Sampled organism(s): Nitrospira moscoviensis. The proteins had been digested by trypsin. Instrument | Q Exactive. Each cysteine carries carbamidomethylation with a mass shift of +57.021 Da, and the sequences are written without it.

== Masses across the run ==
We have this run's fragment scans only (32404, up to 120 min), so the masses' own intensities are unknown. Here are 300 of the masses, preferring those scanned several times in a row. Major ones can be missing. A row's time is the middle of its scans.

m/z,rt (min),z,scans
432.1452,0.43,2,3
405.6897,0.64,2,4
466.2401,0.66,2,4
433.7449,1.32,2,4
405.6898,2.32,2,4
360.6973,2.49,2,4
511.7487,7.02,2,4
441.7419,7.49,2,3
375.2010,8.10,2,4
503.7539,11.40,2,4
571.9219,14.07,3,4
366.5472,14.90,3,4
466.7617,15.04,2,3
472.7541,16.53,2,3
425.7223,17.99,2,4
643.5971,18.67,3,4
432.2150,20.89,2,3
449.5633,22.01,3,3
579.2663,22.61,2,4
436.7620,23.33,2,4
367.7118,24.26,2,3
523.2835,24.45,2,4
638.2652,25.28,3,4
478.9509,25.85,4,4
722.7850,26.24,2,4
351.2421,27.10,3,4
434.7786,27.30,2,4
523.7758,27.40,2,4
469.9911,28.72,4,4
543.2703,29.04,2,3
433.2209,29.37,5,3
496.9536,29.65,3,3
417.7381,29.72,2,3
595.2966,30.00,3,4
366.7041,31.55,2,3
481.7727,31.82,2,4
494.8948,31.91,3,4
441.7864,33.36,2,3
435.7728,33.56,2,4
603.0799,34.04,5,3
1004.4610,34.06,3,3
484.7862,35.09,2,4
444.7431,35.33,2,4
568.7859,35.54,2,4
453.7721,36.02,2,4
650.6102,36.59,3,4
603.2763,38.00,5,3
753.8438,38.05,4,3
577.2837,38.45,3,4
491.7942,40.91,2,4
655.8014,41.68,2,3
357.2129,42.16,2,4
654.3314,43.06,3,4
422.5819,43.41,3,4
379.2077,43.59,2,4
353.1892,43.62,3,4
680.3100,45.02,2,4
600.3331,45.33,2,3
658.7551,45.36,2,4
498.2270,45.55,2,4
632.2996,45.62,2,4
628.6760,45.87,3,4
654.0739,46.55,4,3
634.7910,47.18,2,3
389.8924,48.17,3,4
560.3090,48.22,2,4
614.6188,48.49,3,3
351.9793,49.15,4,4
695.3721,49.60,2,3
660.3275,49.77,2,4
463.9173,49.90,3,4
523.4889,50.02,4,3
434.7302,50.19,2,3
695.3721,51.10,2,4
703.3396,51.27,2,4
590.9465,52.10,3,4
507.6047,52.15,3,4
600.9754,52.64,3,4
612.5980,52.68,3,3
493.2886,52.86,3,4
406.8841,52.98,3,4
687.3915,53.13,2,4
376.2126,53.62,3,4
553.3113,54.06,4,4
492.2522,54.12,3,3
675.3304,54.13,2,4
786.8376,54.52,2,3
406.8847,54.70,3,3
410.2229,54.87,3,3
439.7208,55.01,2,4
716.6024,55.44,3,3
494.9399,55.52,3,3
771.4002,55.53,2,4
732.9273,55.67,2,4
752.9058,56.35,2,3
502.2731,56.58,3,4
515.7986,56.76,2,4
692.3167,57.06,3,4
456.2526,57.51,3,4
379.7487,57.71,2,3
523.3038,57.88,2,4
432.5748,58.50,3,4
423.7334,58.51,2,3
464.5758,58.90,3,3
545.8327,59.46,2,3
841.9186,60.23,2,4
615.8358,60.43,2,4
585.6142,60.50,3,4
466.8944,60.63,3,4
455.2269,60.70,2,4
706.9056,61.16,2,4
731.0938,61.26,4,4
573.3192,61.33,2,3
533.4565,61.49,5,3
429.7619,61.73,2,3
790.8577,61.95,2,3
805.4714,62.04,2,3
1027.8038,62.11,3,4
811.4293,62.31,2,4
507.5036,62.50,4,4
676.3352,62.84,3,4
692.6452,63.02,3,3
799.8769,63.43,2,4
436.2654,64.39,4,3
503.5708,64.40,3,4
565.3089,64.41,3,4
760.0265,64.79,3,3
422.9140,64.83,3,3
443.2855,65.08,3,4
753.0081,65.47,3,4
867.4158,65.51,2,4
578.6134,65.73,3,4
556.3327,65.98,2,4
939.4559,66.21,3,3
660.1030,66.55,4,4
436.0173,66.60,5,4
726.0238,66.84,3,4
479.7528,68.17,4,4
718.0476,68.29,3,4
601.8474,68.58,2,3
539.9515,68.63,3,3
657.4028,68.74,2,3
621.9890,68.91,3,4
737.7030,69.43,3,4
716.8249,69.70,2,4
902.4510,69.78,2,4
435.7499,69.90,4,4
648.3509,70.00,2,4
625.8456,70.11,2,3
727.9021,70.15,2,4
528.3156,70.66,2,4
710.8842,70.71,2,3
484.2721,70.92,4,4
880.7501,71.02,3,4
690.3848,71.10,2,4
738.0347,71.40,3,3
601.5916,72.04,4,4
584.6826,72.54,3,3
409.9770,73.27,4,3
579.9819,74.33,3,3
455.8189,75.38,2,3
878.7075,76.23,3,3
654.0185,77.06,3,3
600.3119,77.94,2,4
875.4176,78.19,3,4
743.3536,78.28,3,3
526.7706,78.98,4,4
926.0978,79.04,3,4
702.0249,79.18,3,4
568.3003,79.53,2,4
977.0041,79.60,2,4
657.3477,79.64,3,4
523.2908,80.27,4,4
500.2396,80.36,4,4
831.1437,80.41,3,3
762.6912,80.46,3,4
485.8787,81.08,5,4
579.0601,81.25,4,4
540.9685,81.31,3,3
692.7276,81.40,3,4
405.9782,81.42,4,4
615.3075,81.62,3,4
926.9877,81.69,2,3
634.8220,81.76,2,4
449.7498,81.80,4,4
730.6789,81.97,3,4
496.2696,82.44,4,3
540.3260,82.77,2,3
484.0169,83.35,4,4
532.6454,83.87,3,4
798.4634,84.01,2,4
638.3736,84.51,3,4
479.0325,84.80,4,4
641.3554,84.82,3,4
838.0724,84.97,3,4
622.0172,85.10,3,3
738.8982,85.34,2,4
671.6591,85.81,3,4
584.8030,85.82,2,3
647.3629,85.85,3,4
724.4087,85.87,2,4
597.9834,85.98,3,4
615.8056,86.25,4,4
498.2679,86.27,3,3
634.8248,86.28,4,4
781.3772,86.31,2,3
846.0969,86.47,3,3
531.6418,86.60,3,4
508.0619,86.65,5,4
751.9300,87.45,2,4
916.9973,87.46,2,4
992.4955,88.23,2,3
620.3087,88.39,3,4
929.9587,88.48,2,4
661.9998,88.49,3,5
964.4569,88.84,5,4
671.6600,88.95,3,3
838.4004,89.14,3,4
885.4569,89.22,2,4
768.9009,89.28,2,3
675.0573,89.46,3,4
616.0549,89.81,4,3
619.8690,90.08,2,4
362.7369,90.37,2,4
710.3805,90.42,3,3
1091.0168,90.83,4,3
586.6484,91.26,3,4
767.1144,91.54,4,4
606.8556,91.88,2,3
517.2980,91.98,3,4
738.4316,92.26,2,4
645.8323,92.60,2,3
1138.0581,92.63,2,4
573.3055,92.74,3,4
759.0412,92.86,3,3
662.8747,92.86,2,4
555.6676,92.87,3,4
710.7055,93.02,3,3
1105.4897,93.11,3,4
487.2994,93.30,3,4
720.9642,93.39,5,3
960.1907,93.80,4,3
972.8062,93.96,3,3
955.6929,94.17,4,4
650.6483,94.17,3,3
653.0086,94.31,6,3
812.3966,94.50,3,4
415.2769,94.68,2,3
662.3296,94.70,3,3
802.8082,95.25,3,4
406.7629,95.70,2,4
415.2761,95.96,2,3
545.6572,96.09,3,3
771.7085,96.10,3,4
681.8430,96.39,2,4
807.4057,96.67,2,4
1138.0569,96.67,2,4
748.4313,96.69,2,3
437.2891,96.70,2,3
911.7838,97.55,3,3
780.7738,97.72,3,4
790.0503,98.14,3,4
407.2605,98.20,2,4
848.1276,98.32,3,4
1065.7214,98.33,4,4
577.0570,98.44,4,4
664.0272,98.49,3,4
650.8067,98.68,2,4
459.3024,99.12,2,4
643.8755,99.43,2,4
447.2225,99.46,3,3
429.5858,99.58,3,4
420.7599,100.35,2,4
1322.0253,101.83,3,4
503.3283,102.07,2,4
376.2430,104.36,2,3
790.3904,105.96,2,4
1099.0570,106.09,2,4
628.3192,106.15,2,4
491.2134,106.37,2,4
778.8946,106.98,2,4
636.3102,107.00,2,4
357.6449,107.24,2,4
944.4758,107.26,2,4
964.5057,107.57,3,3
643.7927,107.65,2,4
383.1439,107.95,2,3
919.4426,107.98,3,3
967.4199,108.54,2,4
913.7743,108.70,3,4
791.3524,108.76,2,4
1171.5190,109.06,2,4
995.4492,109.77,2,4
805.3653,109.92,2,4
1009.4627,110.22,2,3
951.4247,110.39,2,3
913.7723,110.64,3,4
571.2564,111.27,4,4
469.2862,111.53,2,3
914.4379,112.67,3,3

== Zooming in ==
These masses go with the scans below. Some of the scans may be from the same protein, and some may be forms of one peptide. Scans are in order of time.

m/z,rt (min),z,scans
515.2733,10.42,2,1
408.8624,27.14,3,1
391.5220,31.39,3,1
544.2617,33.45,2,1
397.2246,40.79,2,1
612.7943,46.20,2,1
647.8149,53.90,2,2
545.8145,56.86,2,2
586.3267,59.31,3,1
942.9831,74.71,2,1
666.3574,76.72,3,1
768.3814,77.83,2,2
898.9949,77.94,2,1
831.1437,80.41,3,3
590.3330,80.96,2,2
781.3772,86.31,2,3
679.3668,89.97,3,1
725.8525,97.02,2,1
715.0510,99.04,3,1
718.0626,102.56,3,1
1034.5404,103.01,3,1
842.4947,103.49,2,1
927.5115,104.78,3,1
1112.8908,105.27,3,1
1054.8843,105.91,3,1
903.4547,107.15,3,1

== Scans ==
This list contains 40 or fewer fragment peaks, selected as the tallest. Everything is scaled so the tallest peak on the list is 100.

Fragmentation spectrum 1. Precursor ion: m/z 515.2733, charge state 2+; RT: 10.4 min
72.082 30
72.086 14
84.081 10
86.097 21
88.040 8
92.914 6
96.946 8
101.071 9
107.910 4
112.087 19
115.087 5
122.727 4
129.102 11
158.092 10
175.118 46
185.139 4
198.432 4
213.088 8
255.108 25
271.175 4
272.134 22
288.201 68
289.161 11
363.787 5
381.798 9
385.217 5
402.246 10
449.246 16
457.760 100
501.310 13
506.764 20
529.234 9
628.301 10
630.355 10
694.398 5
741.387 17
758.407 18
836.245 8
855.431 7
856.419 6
Peak annotations: 457.760 (y7²⁺); 175.118 (y1); 72.082 (imm V); 255.108 (b2-NH3); 272.134 (b2); 86.097 (imm L/I); 506.764 (precursor-NH3²⁺); 112.087 (imm R-NH3); 758.407 (y6); 741.387 (b6); 449.246 (y7-NH3²⁺); 501.310 (y4); 289.161 (y2); 630.355 (y5); 402.246 (y3); 158.092 (y1-NH3); 628.301 (b5); 529.234 (b4); 101.071 (imm Q); 88.040 (a1); 855.431 (b7); 385.217 (y3-NH3)
Candidate sequences:
1) DRQEVLNR [almost certain, 99%]
Source protein: Putative Heavy metal efflux pump, CzcA family, Acriflavine resistance protein B (NITMOv2_2410, A0A0K2GCY9)

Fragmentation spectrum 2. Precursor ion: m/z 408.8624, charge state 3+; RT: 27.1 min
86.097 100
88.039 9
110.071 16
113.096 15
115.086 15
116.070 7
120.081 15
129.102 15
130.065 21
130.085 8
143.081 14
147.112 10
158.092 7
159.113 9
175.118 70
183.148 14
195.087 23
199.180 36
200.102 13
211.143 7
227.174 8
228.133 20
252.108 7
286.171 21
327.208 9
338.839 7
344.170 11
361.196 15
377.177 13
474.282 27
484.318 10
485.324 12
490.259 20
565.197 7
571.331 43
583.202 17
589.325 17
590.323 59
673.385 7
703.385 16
Peak annotations: 86.097 (imm L/I); 175.118 (y1); 571.331 (y4); 474.282 (y3); 195.087 (b2); 286.171 (y4²⁺); 583.202 (b6); 110.071 (imm H); 361.196 (y2); 183.148 (internal PL-CO); 344.170 (y2-NH3); 88.039 (imm D); 158.092 (y1-NH3); 252.108 (b3); 565.197 (b6-H2O); 211.143 (internal PL)
Candidate sequences:
1) GHGESDAPLWR [almost certain, 99%]
Source protein: Putative 3-oxoadipate enol-lactonase (NITMOv2_4059, A0A0K2GHL3)

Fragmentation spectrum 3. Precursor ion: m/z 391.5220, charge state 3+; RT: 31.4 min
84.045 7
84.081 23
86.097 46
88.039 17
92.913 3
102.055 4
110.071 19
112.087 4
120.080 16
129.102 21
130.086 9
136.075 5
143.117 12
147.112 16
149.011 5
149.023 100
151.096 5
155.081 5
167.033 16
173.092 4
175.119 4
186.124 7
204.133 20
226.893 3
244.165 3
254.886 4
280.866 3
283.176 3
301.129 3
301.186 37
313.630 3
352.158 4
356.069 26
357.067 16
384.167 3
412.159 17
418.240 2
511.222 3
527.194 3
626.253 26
Peak annotations: 86.097 (imm L/I); 301.186 (y3); 626.253 (b5-H2O); 84.081 (imm K-NH3); 129.102 (y1-H2O); 204.133 (y2); 110.071 (imm H); 88.039 (imm D); 412.159 (b3-H2O); 147.112 (y1); 130.086 (y1-NH3); 84.045 (imm E-H2O); 186.124 (y2-H2O); 136.075 (imm Y); 151.096 (y3²⁺); 102.055 (a1); 313.630 (b5-H2O²⁺); 511.222 (b4-H2O); 283.176 (y3-H2O)
Candidate sequences:
1) EYHVDIDPGK [highly likely, 90%]
Source protein: Putative Heavy metal efflux pump, CzcA family, Acriflavine resistance protein B (NITMOv2_2410, A0A0K2GCY9)

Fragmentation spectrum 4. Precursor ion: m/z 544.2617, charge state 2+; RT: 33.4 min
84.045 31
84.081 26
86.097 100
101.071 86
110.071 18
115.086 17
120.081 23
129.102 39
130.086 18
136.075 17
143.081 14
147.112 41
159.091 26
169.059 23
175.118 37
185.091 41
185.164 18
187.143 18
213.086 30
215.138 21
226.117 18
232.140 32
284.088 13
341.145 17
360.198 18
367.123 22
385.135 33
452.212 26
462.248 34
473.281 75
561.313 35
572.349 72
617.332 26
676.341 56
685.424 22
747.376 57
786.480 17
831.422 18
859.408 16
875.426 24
Peak annotations: 101.071 (imm Q); 747.376 (y7); 676.341 (y6); 185.091 (a2); 175.118 (y1); 561.313 (y5); 462.248 (y4); 232.140 (y2); 84.045 (imm Q-NH3); 213.086 (b2); 341.145 (b3)
Candidate sequences:
1) DPQADVVMGR [almost certain, 99%]
Source protein: Probable molybdenum cofactor guanylyltransferase (mobA, A0A0K2GGG3)

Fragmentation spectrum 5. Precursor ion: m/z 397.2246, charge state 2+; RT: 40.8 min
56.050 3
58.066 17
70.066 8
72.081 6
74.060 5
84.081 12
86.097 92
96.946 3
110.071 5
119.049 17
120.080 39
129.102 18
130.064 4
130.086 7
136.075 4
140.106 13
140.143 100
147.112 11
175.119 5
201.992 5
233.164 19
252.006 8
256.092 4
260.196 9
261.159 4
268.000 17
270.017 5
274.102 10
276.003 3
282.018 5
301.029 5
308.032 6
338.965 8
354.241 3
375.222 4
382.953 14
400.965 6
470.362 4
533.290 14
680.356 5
Peak annotations: 86.097 (imm L/I); 120.080 (imm F); 233.164 (a2); 129.102 (y1-H2O); 533.290 (y5); 84.081 (imm K-NH3); 147.112 (y1); 274.102 (internal GTD); 260.196 (y2); 130.086 (y1-NH3); 680.356 (y6); 74.060 (imm T); 261.159 (b2); 375.222 (y3); 256.092 (internal GTD-H2O)
Candidate sequences:
1) LFGTDLK [almost certain, 99%]
Source protein: Putative Heavy metal efflux pump, CzcA family, Acriflavine resistance protein B (NITMOv2_2410, A0A0K2GCY9)

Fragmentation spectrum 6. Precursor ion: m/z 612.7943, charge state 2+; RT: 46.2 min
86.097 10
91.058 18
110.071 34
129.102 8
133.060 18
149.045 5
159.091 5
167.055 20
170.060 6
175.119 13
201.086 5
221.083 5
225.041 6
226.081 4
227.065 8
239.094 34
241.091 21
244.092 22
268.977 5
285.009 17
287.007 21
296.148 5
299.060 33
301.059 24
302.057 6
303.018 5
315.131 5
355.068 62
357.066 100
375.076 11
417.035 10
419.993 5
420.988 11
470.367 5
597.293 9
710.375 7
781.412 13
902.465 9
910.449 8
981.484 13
Peak annotations: 244.092 (b2); 781.412 (y7); 981.484 (y9); 175.119 (y1); 86.097 (imm L/I); 597.293 (y5); 227.065 (b2-NH3); 910.449 (y8); 710.375 (y6); 315.131 (b3); 226.081 (b2-H2O)
Candidate sequences:
1) DQAEALSSTFR [almost certain, 99%]
Source protein: Putative 3-oxoadipate enol-lactonase (NITMOv2_4059, A0A0K2GHL3)

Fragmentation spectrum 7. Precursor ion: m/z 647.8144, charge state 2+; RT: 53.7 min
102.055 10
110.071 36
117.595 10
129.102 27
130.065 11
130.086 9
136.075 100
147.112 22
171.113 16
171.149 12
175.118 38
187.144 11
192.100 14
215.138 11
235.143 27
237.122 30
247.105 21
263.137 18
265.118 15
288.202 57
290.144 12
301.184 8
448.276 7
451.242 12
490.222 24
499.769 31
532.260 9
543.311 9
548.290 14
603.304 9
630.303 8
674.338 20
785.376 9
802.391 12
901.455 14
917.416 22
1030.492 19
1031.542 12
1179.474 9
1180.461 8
Peak annotations: 136.075 (imm Y); 288.202 (y2); 175.118 (y1); 237.122 (a2); 917.416 (y8); 247.105 (b2-H2O); 674.338 (y6); 1030.492 (y9); 265.118 (b2); 802.391 (y7); 187.144 (internal TL-CO); 215.138 (internal TL); 102.055 (imm E); 532.260 (y4); 603.304 (y5); 785.376 (y7-NH3)
Candidate sequences:
1) YTLDQAAEDIR [almost certain, 99%]
Source protein: Putative 3-oxoadipate enol-lactonase (NITMOv2_4059, A0A0K2GHL3)

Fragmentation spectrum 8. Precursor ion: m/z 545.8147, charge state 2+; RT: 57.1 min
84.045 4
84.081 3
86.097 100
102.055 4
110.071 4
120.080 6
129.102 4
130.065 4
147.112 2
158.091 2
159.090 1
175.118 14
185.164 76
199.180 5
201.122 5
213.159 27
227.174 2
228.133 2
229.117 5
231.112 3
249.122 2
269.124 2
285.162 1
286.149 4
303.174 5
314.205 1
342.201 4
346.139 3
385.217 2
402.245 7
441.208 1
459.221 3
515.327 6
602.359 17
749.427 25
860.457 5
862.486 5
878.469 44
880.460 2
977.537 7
Peak annotations: 86.097 (imm L/I); 185.164 (a2); 878.469 (y7); 213.159 (b2); 749.427 (y6); 602.359 (y5); 175.118 (y1); 402.245 (y3); 977.537 (y8); 120.080 (imm F); 515.327 (y4); 201.122 (internal SL); 860.457 (y7-H2O); 303.174 (y2); 229.117 (internal VE); 286.149 (y2-NH3); 102.055 (imm E); 342.201 (b3); 84.045 (imm E-H2O); 385.217 (y3-NH3); 228.133 (internal VQ); 158.091 (y1-NH3); 314.205 (a3)
Candidate sequences:
1) IVEFSLVQR [almost certain, 99%]
Source protein: Putative Heavy metal efflux pump, CzcA family, Acriflavine resistance protein B (NITMOv2_2410, A0A0K2GCY9)

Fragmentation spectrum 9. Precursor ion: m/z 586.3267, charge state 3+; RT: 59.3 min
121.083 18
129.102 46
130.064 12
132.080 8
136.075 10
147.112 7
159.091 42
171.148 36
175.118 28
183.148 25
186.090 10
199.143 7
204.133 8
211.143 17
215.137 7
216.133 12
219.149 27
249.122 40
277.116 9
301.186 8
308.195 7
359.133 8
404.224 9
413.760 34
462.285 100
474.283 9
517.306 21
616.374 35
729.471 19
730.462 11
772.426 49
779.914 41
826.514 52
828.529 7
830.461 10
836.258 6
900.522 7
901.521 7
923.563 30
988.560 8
Peak annotations: 175.118 (y1)
Candidate sequences:
1) KPINFVDDVVVRAER [less likely, 20%]
2) VVTEQDRQTLIWLR [less likely, 10%]
3) another sequence or form [more likely than not, 70%]

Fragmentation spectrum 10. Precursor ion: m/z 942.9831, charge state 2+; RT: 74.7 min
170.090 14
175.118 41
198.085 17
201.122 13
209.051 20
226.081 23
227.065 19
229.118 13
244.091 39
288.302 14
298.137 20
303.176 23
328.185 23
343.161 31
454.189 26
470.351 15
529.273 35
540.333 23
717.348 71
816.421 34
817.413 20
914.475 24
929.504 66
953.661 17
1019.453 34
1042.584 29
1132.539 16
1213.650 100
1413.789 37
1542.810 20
Peak annotations: 1213.650 (y12); 717.348 (y7); 929.504 (y9); 175.118 (y1); 244.091 (b2); 529.273 (y5); 816.421 (y8); 343.161 (b3); 1042.584 (y10); 454.189 (b4-H2O); 226.081 (b2-H2O); 303.176 (y3); 1542.810 (y15); 227.065 (b2-NH3); 201.122 (internal SI); 229.118 (internal VE)
Candidate sequences:
1) QDVESIGNILVSTPEGAR [almost certain, 99%]
Source protein: Putative Heavy metal efflux pump, CzcA family, Acriflavine resistance protein B (NITMOv2_2410, A0A0K2GCY9)

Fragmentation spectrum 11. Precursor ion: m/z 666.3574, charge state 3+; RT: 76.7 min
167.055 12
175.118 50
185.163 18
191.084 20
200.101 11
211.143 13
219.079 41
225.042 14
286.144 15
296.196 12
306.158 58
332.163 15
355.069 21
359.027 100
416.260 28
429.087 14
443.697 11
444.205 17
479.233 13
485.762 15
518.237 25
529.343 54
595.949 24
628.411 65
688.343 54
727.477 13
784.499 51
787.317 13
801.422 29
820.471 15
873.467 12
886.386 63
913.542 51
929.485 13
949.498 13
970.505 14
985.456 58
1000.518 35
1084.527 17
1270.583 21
Peak annotations: 628.411 (y5); 886.386 (b8); 985.456 (b9); 529.343 (y4); 913.542 (y8); 784.499 (y7); 175.118 (y1); 416.260 (y3); 1270.583 (b12); 1084.527 (b10); 727.477 (y6); 949.498 (y17²⁺); 443.697 (b8²⁺)
Candidate sequences:
1) VGIDDRDDVVEGVVLLQR [almost certain, 99%]
Source protein: Putative Heavy metal efflux pump, CzcA family, Acriflavine resistance protein B (NITMOv2_2410, A0A0K2GCY9)

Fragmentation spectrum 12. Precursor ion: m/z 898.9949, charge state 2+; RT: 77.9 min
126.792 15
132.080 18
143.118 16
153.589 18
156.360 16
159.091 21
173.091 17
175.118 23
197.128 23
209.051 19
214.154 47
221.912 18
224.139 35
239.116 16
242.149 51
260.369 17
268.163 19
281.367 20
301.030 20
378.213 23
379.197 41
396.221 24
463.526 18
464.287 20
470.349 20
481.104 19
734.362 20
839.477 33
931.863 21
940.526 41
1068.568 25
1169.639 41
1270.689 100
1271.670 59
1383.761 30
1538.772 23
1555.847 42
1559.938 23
Peak annotations: 1270.689 (y11); 242.149 (b2); 214.154 (a2); 1555.847 (y14); 1169.639 (y10); 940.526 (y8); 224.139 (b2-H2O); 839.477 (y7); 1383.761 (y12); 1068.568 (y9); 396.221 (b4-H2O); 175.118 (y1); 173.091 (internal AT)
Candidate sequences:
1) QLATITTQTGAFIIYR [almost certain, 99%]
Source protein: Putative Heavy metal efflux pump, CzcA family, Acriflavine resistance protein B (NITMOv2_2410, A0A0K2GCY9)

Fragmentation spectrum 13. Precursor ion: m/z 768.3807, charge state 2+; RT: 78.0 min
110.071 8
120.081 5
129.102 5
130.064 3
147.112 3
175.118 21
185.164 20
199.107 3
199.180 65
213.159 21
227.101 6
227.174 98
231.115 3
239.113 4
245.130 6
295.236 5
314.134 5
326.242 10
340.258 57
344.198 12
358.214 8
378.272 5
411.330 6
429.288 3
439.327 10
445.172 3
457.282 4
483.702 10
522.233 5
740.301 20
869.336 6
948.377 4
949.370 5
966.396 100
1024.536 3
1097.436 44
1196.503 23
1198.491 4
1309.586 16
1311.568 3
Peak annotations: 966.396 (y8); 227.174 (b2); 199.180 (a2); 340.258 (b3); 1097.436 (y9); 1196.503 (y10); 213.159 (internal LV); 175.118 (y1); 185.164 (internal LV-CO); 740.301 (y6); 1309.586 (y11); 344.198 (internal LVM); 483.702 (y8²⁺); 439.327 (b4); 326.242 (internal ILV); 411.330 (a4); 227.101 (internal PE); 949.370 (y8-NH3); 314.134 (internal PES); 522.233 (y4); 948.377 (y8-H2O); 457.282 (internal ILVM); 199.107 (internal PE-CO); 231.115 (internal VM); 445.172 (internal MPES)
Candidate sequences:
1) LILVMPESMSMER [almost certain, 99%]
Source protein: cysteine synthase (cysK, A0A0K2GDY0)

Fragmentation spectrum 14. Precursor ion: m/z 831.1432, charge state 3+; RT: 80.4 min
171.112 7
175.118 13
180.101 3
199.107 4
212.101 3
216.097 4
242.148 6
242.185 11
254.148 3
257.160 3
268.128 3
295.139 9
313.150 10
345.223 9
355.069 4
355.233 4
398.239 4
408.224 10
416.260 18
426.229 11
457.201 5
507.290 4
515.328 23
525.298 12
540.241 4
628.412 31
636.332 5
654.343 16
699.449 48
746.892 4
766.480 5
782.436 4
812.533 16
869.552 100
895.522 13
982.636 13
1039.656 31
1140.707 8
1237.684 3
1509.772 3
Peak annotations: 869.552 (y9); 699.449 (y7); 1039.656 (y11); 628.412 (y6); 515.328 (y5); 416.260 (y4); 812.533 (y8); 175.118 (y1); 982.636 (y10); 895.522 (b9); 525.298 (internal PGGTIV); 242.185 (b2); 313.150 (internal PGGT); 345.223 (y3); 1140.707 (y12); 171.112 (internal GI); 242.148 (internal GLA); 766.480 (b8); 457.201 (internal PTSGN); 216.097 (internal NT); 199.107 (internal PT); 355.233 (internal IGLA); 1509.772 (b16); 212.101 (internal PGG); 1237.684 (b13); 257.160 (y2-NH3)
Candidate sequences:
1) LKPGGTIVEPTSGNTGIGLALVAAVR [almost certain, 99%]
Source protein: cysteine synthase (cysK, A0A0K2GDY0)

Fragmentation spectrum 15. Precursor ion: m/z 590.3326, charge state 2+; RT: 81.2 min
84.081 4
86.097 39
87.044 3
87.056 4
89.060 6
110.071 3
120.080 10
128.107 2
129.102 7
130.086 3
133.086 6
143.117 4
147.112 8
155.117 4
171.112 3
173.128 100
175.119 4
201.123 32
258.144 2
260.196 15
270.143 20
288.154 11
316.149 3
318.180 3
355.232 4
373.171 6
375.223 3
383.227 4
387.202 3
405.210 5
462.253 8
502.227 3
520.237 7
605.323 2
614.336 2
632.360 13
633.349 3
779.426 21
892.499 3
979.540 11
Peak annotations: 173.128 (a2); 86.097 (imm L/I); 201.123 (b2); 779.426 (y7); 270.143 (b3-H2O); 260.196 (y2); 632.360 (y6); 979.540 (y9); 288.154 (b3); 120.080 (imm F); 147.112 (y1); 462.253 (y4); 129.102 (y1-H2O); 373.171 (internal GLSD); 405.210 (internal SIFG); 143.117 (internal GL-CO); 84.081 (imm K-NH3); 383.227 (b4-H2O); 171.112 (internal GL); 130.086 (y1-NH3); 375.223 (y3); 318.180 (internal IFG); 316.149 (internal LSD); 258.144 (internal GLS); 605.323 (b6)
Candidate sequences:
1) SLSIFGLSDIK [almost certain, 99%]
Source protein: Putative Heavy metal efflux pump, CzcA family, Acriflavine resistance protein B (NITMOv2_2410, A0A0K2GCY9)

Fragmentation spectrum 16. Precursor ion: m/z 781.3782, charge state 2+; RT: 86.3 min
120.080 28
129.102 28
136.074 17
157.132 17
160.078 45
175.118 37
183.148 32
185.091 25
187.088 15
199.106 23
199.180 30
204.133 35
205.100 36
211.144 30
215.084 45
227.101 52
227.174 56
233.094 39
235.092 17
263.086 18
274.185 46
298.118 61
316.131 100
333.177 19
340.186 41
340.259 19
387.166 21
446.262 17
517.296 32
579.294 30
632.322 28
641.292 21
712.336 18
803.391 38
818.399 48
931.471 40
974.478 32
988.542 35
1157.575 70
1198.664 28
Peak annotations: 316.131 (b3-H2O); 1157.575 (y10); 227.101 (internal PE); 818.399 (y7); 215.084 (b2-H2O); 340.186 (internal PEI); 233.094 (b2); 205.100 (a2); 204.133 (y2); 517.296 (y5); 579.294 (y10²⁺); 129.102 (y1-H2O); 632.322 (y6); 199.106 (internal PE-CO); 387.166 (b4-H2O); 641.292 (internal PEIWD); 333.177 (y3); 446.262 (y4)
Candidate sequences:
1) MTTAPEIWDALEGK [almost certain, 99%]
Source protein: cysteine synthase (cysK, A0A0K2GDY0)

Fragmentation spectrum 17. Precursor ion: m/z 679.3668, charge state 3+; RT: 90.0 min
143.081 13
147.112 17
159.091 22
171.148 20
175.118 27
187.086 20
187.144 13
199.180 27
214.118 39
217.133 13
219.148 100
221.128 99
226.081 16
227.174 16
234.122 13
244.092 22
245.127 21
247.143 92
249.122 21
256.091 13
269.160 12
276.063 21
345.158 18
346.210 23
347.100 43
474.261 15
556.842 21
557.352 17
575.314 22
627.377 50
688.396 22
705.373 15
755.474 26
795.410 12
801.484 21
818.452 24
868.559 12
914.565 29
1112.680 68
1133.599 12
Peak annotations: 219.148 (a2); 247.143 (b2); 1112.680 (y9); 627.377 (y5); 347.100 (internal ACD); 175.118 (y1); 755.474 (y6); 346.210 (b3); 556.842 (y9²⁺); 795.410 (y13²⁺); 868.559 (y7)
Candidate sequences:
1) VFVVACDMPFLKPELIR selected as M+2 [almost certain, 99%]
Source protein: Probable molybdenum cofactor guanylyltransferase (mobA, A0A0K2GGG3)

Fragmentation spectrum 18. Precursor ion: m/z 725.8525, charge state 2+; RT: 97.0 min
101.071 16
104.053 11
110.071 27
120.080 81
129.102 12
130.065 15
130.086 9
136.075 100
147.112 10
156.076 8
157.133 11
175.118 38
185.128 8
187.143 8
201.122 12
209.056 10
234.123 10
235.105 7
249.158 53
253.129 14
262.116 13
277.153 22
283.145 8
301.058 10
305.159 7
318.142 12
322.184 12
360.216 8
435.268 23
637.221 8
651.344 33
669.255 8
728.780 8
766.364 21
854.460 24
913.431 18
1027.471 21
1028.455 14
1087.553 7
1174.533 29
Peak annotations: 136.075 (imm Y); 120.080 (imm F); 249.158 (a2); 175.118 (y1); 651.344 (y5); 1174.533 (y9); 435.268 (y3); 277.153 (b2); 766.364 (y6); 1027.471 (y8); 913.431 (y7); 262.116 (internal FN); 322.184 (y2); 234.123 (internal FN-CO); 305.159 (y2-NH3)
Candidate sequences:
1) IYFNFDTDIFR [almost certain, 99%]
Source protein: Putative Heavy metal efflux pump, CzcA family, Acriflavine resistance protein B (NITMOv2_2410, A0A0K2GCY9)

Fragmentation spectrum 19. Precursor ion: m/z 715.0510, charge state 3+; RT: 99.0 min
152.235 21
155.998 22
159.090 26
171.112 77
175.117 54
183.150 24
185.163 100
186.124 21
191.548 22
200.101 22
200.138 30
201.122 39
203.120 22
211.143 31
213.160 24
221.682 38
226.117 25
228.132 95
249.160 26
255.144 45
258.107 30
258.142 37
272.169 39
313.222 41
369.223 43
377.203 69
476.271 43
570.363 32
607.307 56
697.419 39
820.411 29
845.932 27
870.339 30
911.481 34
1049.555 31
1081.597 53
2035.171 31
Peak annotations: 228.132 (b3); 171.112 (b2); 377.203 (y3); 607.307 (y5); 1081.597 (b10); 476.271 (y4); 258.142 (y2-H2O); 200.138 (a3); 820.411 (y7)
Candidate sequences:
1) GLGLINRLEDIENVMVTEK [highly likely, 90%]
Source protein: Putative Heavy metal efflux pump, CzcA family, Acriflavine resistance protein B (NITMOv2_2410, A0A0K2GCY9)

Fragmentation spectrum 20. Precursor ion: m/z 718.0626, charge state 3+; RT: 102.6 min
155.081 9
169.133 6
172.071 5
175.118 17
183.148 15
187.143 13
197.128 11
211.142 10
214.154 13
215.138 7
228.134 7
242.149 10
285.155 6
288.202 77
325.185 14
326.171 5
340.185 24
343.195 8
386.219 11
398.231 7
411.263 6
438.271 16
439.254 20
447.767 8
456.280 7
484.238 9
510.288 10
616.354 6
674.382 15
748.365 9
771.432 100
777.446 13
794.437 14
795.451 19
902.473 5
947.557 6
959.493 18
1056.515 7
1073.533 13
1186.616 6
Peak annotations: 771.432 (y7); 288.202 (y2); 340.185 (internal PIE); 439.254 (b4-NH3); 795.451 (b7); 959.493 (y9); 175.118 (y1); 438.271 (b4-H2O); 674.382 (y6); 183.148 (internal IP-CO); 325.185 (b3-H2O); 777.446 (b7-H2O); 214.154 (a2); 1073.533 (y10); 187.143 (internal IT-CO); 197.128 (internal IT-H2O); 386.219 (y7²⁺); 510.288 (internal PIEVA); 242.149 (b2); 211.142 (internal IP); 155.081 (internal PG); 484.238 (internal PGLTD); 343.195 (b3); 228.134 (internal LN); 456.280 (b4); 215.138 (internal IT); 1056.515 (y10-NH3); 947.557 (b9-H2O); 285.155 (internal LNG); 1186.616 (y11); 326.171 (b3-NH3); 902.473 (y8); 172.071 (internal NG)
Candidate sequences:
1) QITIPIEVALNGMPGLTDIR selected as M+1 [almost certain, 99%]
Source protein: Putative Heavy metal efflux pump, CzcA family, Acriflavine resistance protein B (NITMOv2_2410, A0A0K2GCY9)

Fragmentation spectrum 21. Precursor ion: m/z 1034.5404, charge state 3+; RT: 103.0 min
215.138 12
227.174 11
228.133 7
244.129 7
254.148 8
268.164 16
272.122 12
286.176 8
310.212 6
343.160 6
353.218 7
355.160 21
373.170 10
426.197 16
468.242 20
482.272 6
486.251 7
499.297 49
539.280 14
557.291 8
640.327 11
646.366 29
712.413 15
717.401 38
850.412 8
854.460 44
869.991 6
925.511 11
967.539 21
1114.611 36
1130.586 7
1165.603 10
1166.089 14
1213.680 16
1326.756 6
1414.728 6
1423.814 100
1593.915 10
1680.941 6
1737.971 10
Peak annotations: 1423.814 (y12); 499.297 (y4); 854.460 (y7); 717.401 (y6); 1114.611 (y9); 646.366 (y5); 967.539 (y8); 1213.680 (y10); 268.164 (b3-H2O); 712.413 (y12²⁺); 539.280 (b6-H2O); 272.122 (internal N(+0.98)GV); 215.138 (internal TI); 640.327 (b7-H2O); 1593.915 (y14); 373.170 (internal N(+0.98)GVT); 1165.603 (y21²⁺); 1737.971 (y16); 557.291 (b6); 286.176 (b3); 228.133 (internal LN); 310.212 (internal PLV); 1326.756 (y11); 482.272 (y4-NH3); 1680.941 (y15)
Candidate sequences:
1) ATIN(+0.98)GVTIAYDDQGSGLPLVFLHAFPLNR selected as M+1 [highly likely, 90%]
Source protein: Putative 3-oxoadipate enol-lactonase (NITMOv2_4059, A0A0K2GHL3)

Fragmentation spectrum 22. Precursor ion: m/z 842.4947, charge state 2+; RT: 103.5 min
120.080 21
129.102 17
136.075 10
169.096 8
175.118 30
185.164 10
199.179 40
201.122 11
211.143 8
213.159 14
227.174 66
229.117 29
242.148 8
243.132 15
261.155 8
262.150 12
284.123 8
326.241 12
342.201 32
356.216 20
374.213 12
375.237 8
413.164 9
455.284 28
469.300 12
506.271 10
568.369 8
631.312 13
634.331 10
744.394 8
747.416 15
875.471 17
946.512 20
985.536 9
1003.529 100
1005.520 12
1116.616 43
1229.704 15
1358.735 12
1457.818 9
Peak annotations: 1003.529 (y9); 227.174 (b2); 1116.616 (y10); 199.179 (a2); 342.201 (internal LVE); 175.118 (y1); 229.117 (internal VE); 455.284 (b4); 356.216 (internal ELL); 946.512 (y8); 875.471 (y7); 1229.704 (y11); 747.416 (y6); 243.132 (internal EL); 213.159 (internal LV); 326.241 (b3); 262.150 (y2); 1358.735 (y12); 201.122 (internal LS); 506.271 (y4); 634.331 (y5); 185.164 (internal LV-CO); 1457.818 (y13); 242.148 (internal QL); 375.237 (y3); 568.369 (b5)
Candidate sequences:
1) LLVELLGAQLQMLSR [almost certain, 99%]
Source protein: Putative Regulatory protein Crp (NITMOv2_0106, A0A0K2GKB0)

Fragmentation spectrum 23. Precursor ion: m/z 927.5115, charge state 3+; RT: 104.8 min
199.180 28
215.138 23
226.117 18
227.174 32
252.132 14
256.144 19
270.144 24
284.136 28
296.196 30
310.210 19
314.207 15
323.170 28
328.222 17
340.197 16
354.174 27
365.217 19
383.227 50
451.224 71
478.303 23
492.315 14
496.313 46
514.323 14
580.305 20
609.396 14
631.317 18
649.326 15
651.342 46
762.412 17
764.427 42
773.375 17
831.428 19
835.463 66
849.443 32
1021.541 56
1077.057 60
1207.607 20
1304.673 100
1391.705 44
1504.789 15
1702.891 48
Peak annotations: 1304.673 (y10); 835.463 (y7); 1077.057 (y19²⁺); 1021.541 (y8); 1702.891 (y14); 651.342 (y5); 496.313 (b5-H2O); 1391.705 (y11); 764.427 (y6); 227.174 (b2); 296.196 (b3-H2O); 323.170 (internal PPGA); 199.180 (a2); 284.136 (internal PW); 354.174 (internal PGAQ); 215.138 (internal TL); 580.305 (y4); 256.144 (internal PW-CO); 365.217 (internal LPPG); 226.117 (internal QP); 1504.789 (y12); 314.207 (b3); 609.396 (b6-H2O); 514.323 (b5); 252.132 (internal PPG)
Candidate sequences:
1) LLSVTLPPGAQPTLSPWWAIAEIYR selected as M+1 [almost certain, 99%]
Source protein: Putative Heavy metal efflux pump, CzcA family, Acriflavine resistance protein B (NITMOv2_2410, A0A0K2GCY9)

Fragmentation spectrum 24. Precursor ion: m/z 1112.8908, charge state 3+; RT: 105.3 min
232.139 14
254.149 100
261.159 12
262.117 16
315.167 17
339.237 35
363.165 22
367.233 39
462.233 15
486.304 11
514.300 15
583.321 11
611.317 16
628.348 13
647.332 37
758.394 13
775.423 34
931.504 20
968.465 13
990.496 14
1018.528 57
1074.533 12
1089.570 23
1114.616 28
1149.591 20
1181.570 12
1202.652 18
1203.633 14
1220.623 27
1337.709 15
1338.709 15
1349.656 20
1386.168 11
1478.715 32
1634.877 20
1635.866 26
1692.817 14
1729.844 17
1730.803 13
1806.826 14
Peak annotations: 254.149 (internal PGV); 1018.528 (y10); 367.233 (internal IPGV); 647.332 (y6); 775.423 (y7); 1478.715 (y14); 1220.623 (y12); 363.165 (internal FSQ); 1149.591 (y11); 1349.656 (y13); 931.504 (y9); 315.167 (y6-H2O²⁺); 514.300 (internal PGVIF); 462.233 (internal FSQV); 1806.826 (y17); 758.394 (y7-NH3); 1181.570 (y22²⁺)
Candidate sequences:
1) SIPGVIFNFSQVIQDNVEEAMSGVKGENSIK [highly likely, 90%]
Source protein: Putative Heavy metal efflux pump, CzcA family, Acriflavine resistance protein B (NITMOv2_2410, A0A0K2GCY9)

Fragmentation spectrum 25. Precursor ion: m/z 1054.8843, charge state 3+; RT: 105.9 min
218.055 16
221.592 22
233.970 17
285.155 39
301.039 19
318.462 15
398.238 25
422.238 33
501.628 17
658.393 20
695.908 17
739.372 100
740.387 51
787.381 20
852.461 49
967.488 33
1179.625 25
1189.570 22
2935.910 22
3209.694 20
Peak annotations: 739.372 (y7); 852.461 (y8); 285.155 (b3); 422.238 (y4); 967.488 (y9); 1179.625 (y11); 398.238 (b4); 658.393 (b6)
Candidate sequences:
1) AVNLFLVSTSDPVLSQFYLVDLPGYGFAK selected as M+2 [about even, 45%]
2) AVNLFLVSTSDPVLSQ(+0.98)FYLVDLPGYGFAK selected as M+1 [about even, 45%]
Source protein: Probable GTP-binding protein EngB (engB, A0A0K2GJ84)

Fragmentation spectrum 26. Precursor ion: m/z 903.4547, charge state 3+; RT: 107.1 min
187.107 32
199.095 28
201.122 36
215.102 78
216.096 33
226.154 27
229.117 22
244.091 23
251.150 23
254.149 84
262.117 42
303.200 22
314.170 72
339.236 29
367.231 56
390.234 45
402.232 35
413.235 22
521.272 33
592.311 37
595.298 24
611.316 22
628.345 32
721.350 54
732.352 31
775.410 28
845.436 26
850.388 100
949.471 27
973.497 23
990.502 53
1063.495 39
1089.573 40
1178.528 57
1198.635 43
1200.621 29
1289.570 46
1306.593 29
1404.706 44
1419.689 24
Against scan 24, this peptide measures about 628.31 Da lighter. Moved by the same mass: scan 24's y9 to 303.200 (y3 here), y11 to 521.272 (y5 here), y12 to 592.311 (y6 here), y13 to 721.350 (y7 here), y14 to 850.388 (y8 here).
Peak annotations: 850.388 (y8); 254.149 (internal PGV); 1178.528 (y11); 367.231 (internal IPGV); 721.350 (y7); 1289.570 (y12-NH3); 390.234 (y4); 1063.495 (y10); 592.311 (y6); 201.122 (b2); 521.272 (y5); 628.345 (internal PGVIFN); 187.107 (y4-NH3²⁺); 1306.593 (y12); 949.471 (y9); 1419.689 (y13); 303.200 (y3)
Candidate sequences:
1) SIPGVIFNFSQVIQDNVEEAMSGVK [almost certain, 99%]
Source protein: Putative Heavy metal efflux pump, CzcA family, Acriflavine resistance protein B (NITMOv2_2410, A0A0K2GCY9)
Probably co-isolated: DVVVMAGDGGTADIGFQQVLHSWFR (3+), giving 215.102 (b2); 314.170 (b3); 413.235 (b4); 595.298 (y4); 732.352 (y5); 845.436 (y6); 1200.621 (y9); 1404.706 (y11)

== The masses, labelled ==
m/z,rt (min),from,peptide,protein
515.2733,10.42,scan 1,DRQEVLNR,"Putative Heavy metal efflux pump, CzcA family, Acriflavine resistance protein B (A0A0K2GCY9)"
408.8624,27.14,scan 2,GHGESDAPLWR,Putative 3-oxoadipate enol-lactonase (A0A0K2GHL3)
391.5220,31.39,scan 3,EYHVDIDPGK,"Putative Heavy metal efflux pump, CzcA family, Acriflavine resistance protein B (A0A0K2GCY9)"
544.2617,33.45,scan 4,DPQADVVMGR,mobA
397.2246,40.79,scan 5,LFGTDLK,"Putative Heavy metal efflux pump, CzcA family, Acriflavine resistance protein B (A0A0K2GCY9)"
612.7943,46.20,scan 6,DQAEALSSTFR,Putative 3-oxoadipate enol-lactonase (A0A0K2GHL3)
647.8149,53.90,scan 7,YTLDQAAEDIR,Putative 3-oxoadipate enol-lactonase (A0A0K2GHL3)
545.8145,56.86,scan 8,IVEFSLVQR,"Putative Heavy metal efflux pump, CzcA family, Acriflavine resistance protein B (A0A0K2GCY9)"
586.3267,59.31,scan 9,KPINFVDDVVVRAER (only a guess),-
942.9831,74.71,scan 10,QDVESIGNILVSTPEGAR,"Putative Heavy metal efflux pump, CzcA family, Acriflavine resistance protein B (A0A0K2GCY9)"
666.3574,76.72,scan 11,VGIDDRDDVVEGVVLLQR,"Putative Heavy metal efflux pump, CzcA family, Acriflavine resistance protein B (A0A0K2GCY9)"
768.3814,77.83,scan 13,LILVMPESMSMER,cysK
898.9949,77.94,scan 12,QLATITTQTGAFIIYR,"Putative Heavy metal efflux pump, CzcA family, Acriflavine resistance protein B (A0A0K2GCY9)"
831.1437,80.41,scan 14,LKPGGTIVEPTSGNTGIGLALVAAVR,cysK
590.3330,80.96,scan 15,SLSIFGLSDIK,"Putative Heavy metal efflux pump, CzcA family, Acriflavine resistance protein B (A0A0K2GCY9)"
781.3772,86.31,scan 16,MTTAPEIWDALEGK,cysK
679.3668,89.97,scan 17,VFVVACDMPFLKPELIR selected as M+2,mobA
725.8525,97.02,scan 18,IYFNFDTDIFR,"Putative Heavy metal efflux pump, CzcA family, Acriflavine resistance protein B (A0A0K2GCY9)"
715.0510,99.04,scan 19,GLGLINRLEDIENVMVTEK,"Putative Heavy metal efflux pump, CzcA family, Acriflavine resistance protein B (A0A0K2GCY9)"
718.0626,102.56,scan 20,QITIPIEVALNGMPGLTDIR selected as M+1,"Putative Heavy metal efflux pump, CzcA family, Acriflavine resistance protein B (A0A0K2GCY9)"
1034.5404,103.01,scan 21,ATIN(+0.98)GVTIAYDDQGSGLPLVFLHAFPLNR selected as M+1,Putative 3-oxoadipate enol-lactonase (A0A0K2GHL3)
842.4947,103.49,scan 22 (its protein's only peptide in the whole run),LLVELLGAQLQMLSR,Putative Regulatory protein Crp (A0A0K2GKB0) (rests on one peptide)
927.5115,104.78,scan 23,LLSVTLPPGAQPTLSPWWAIAEIYR selected as M+1,"Putative Heavy metal efflux pump, CzcA family, Acriflavine resistance protein B (A0A0K2GCY9)"
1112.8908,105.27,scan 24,SIPGVIFNFSQVIQDNVEEAMSGVKGENSIK,"Putative Heavy metal efflux pump, CzcA family, Acriflavine resistance protein B (A0A0K2GCY9)"
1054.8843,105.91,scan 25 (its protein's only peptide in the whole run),AVNLFLVSTSDPVLSQFYLVDLPGYGFAK selected as M+2 (uncertain),engB (rests on one peptide)
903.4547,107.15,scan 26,SIPGVIFNFSQVIQDNVEEAMSGVK,"Putative Heavy metal efflux pump, CzcA family, Acriflavine resistance protein B (A0A0K2GCY9)"

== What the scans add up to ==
- Scans 1, 3, 5, 8, 10, 11, 12, 15, 18, 19, 20, 23, 24 and 26: 14 peptides of Putative Heavy metal efflux pump, CzcA family, Acriflavine resistance protein B (NITMOv2_2410, A0A0K2GCY9). These scans cover residues 5-13, 64-138, 182-191, 229-247, 271-288, 641-678, 765-782 and 787-802 of its 1025 residues.
- Scans 2, 6, 7 and 21: 4 peptides of Putative 3-oxoadipate enol-lactonase (NITMOv2_4059, A0A0K2GHL3). These scans cover residues 3-31, 36-46 and 54-75 of its 263 residues.
- Scans 4 and 17: 2 peptides of Probable molybdenum cofactor guanylyltransferase (mobA, A0A0K2GGG3). These scans cover residues 99-115 and 121-130 of its 213 residues.
- Scans 13, 14 and 16: 3 peptides of cysteine synthase (cysK, A0A0K2GDY0). These scans cover residues 63-88, 92-104 and 158-171 of its 309 residues.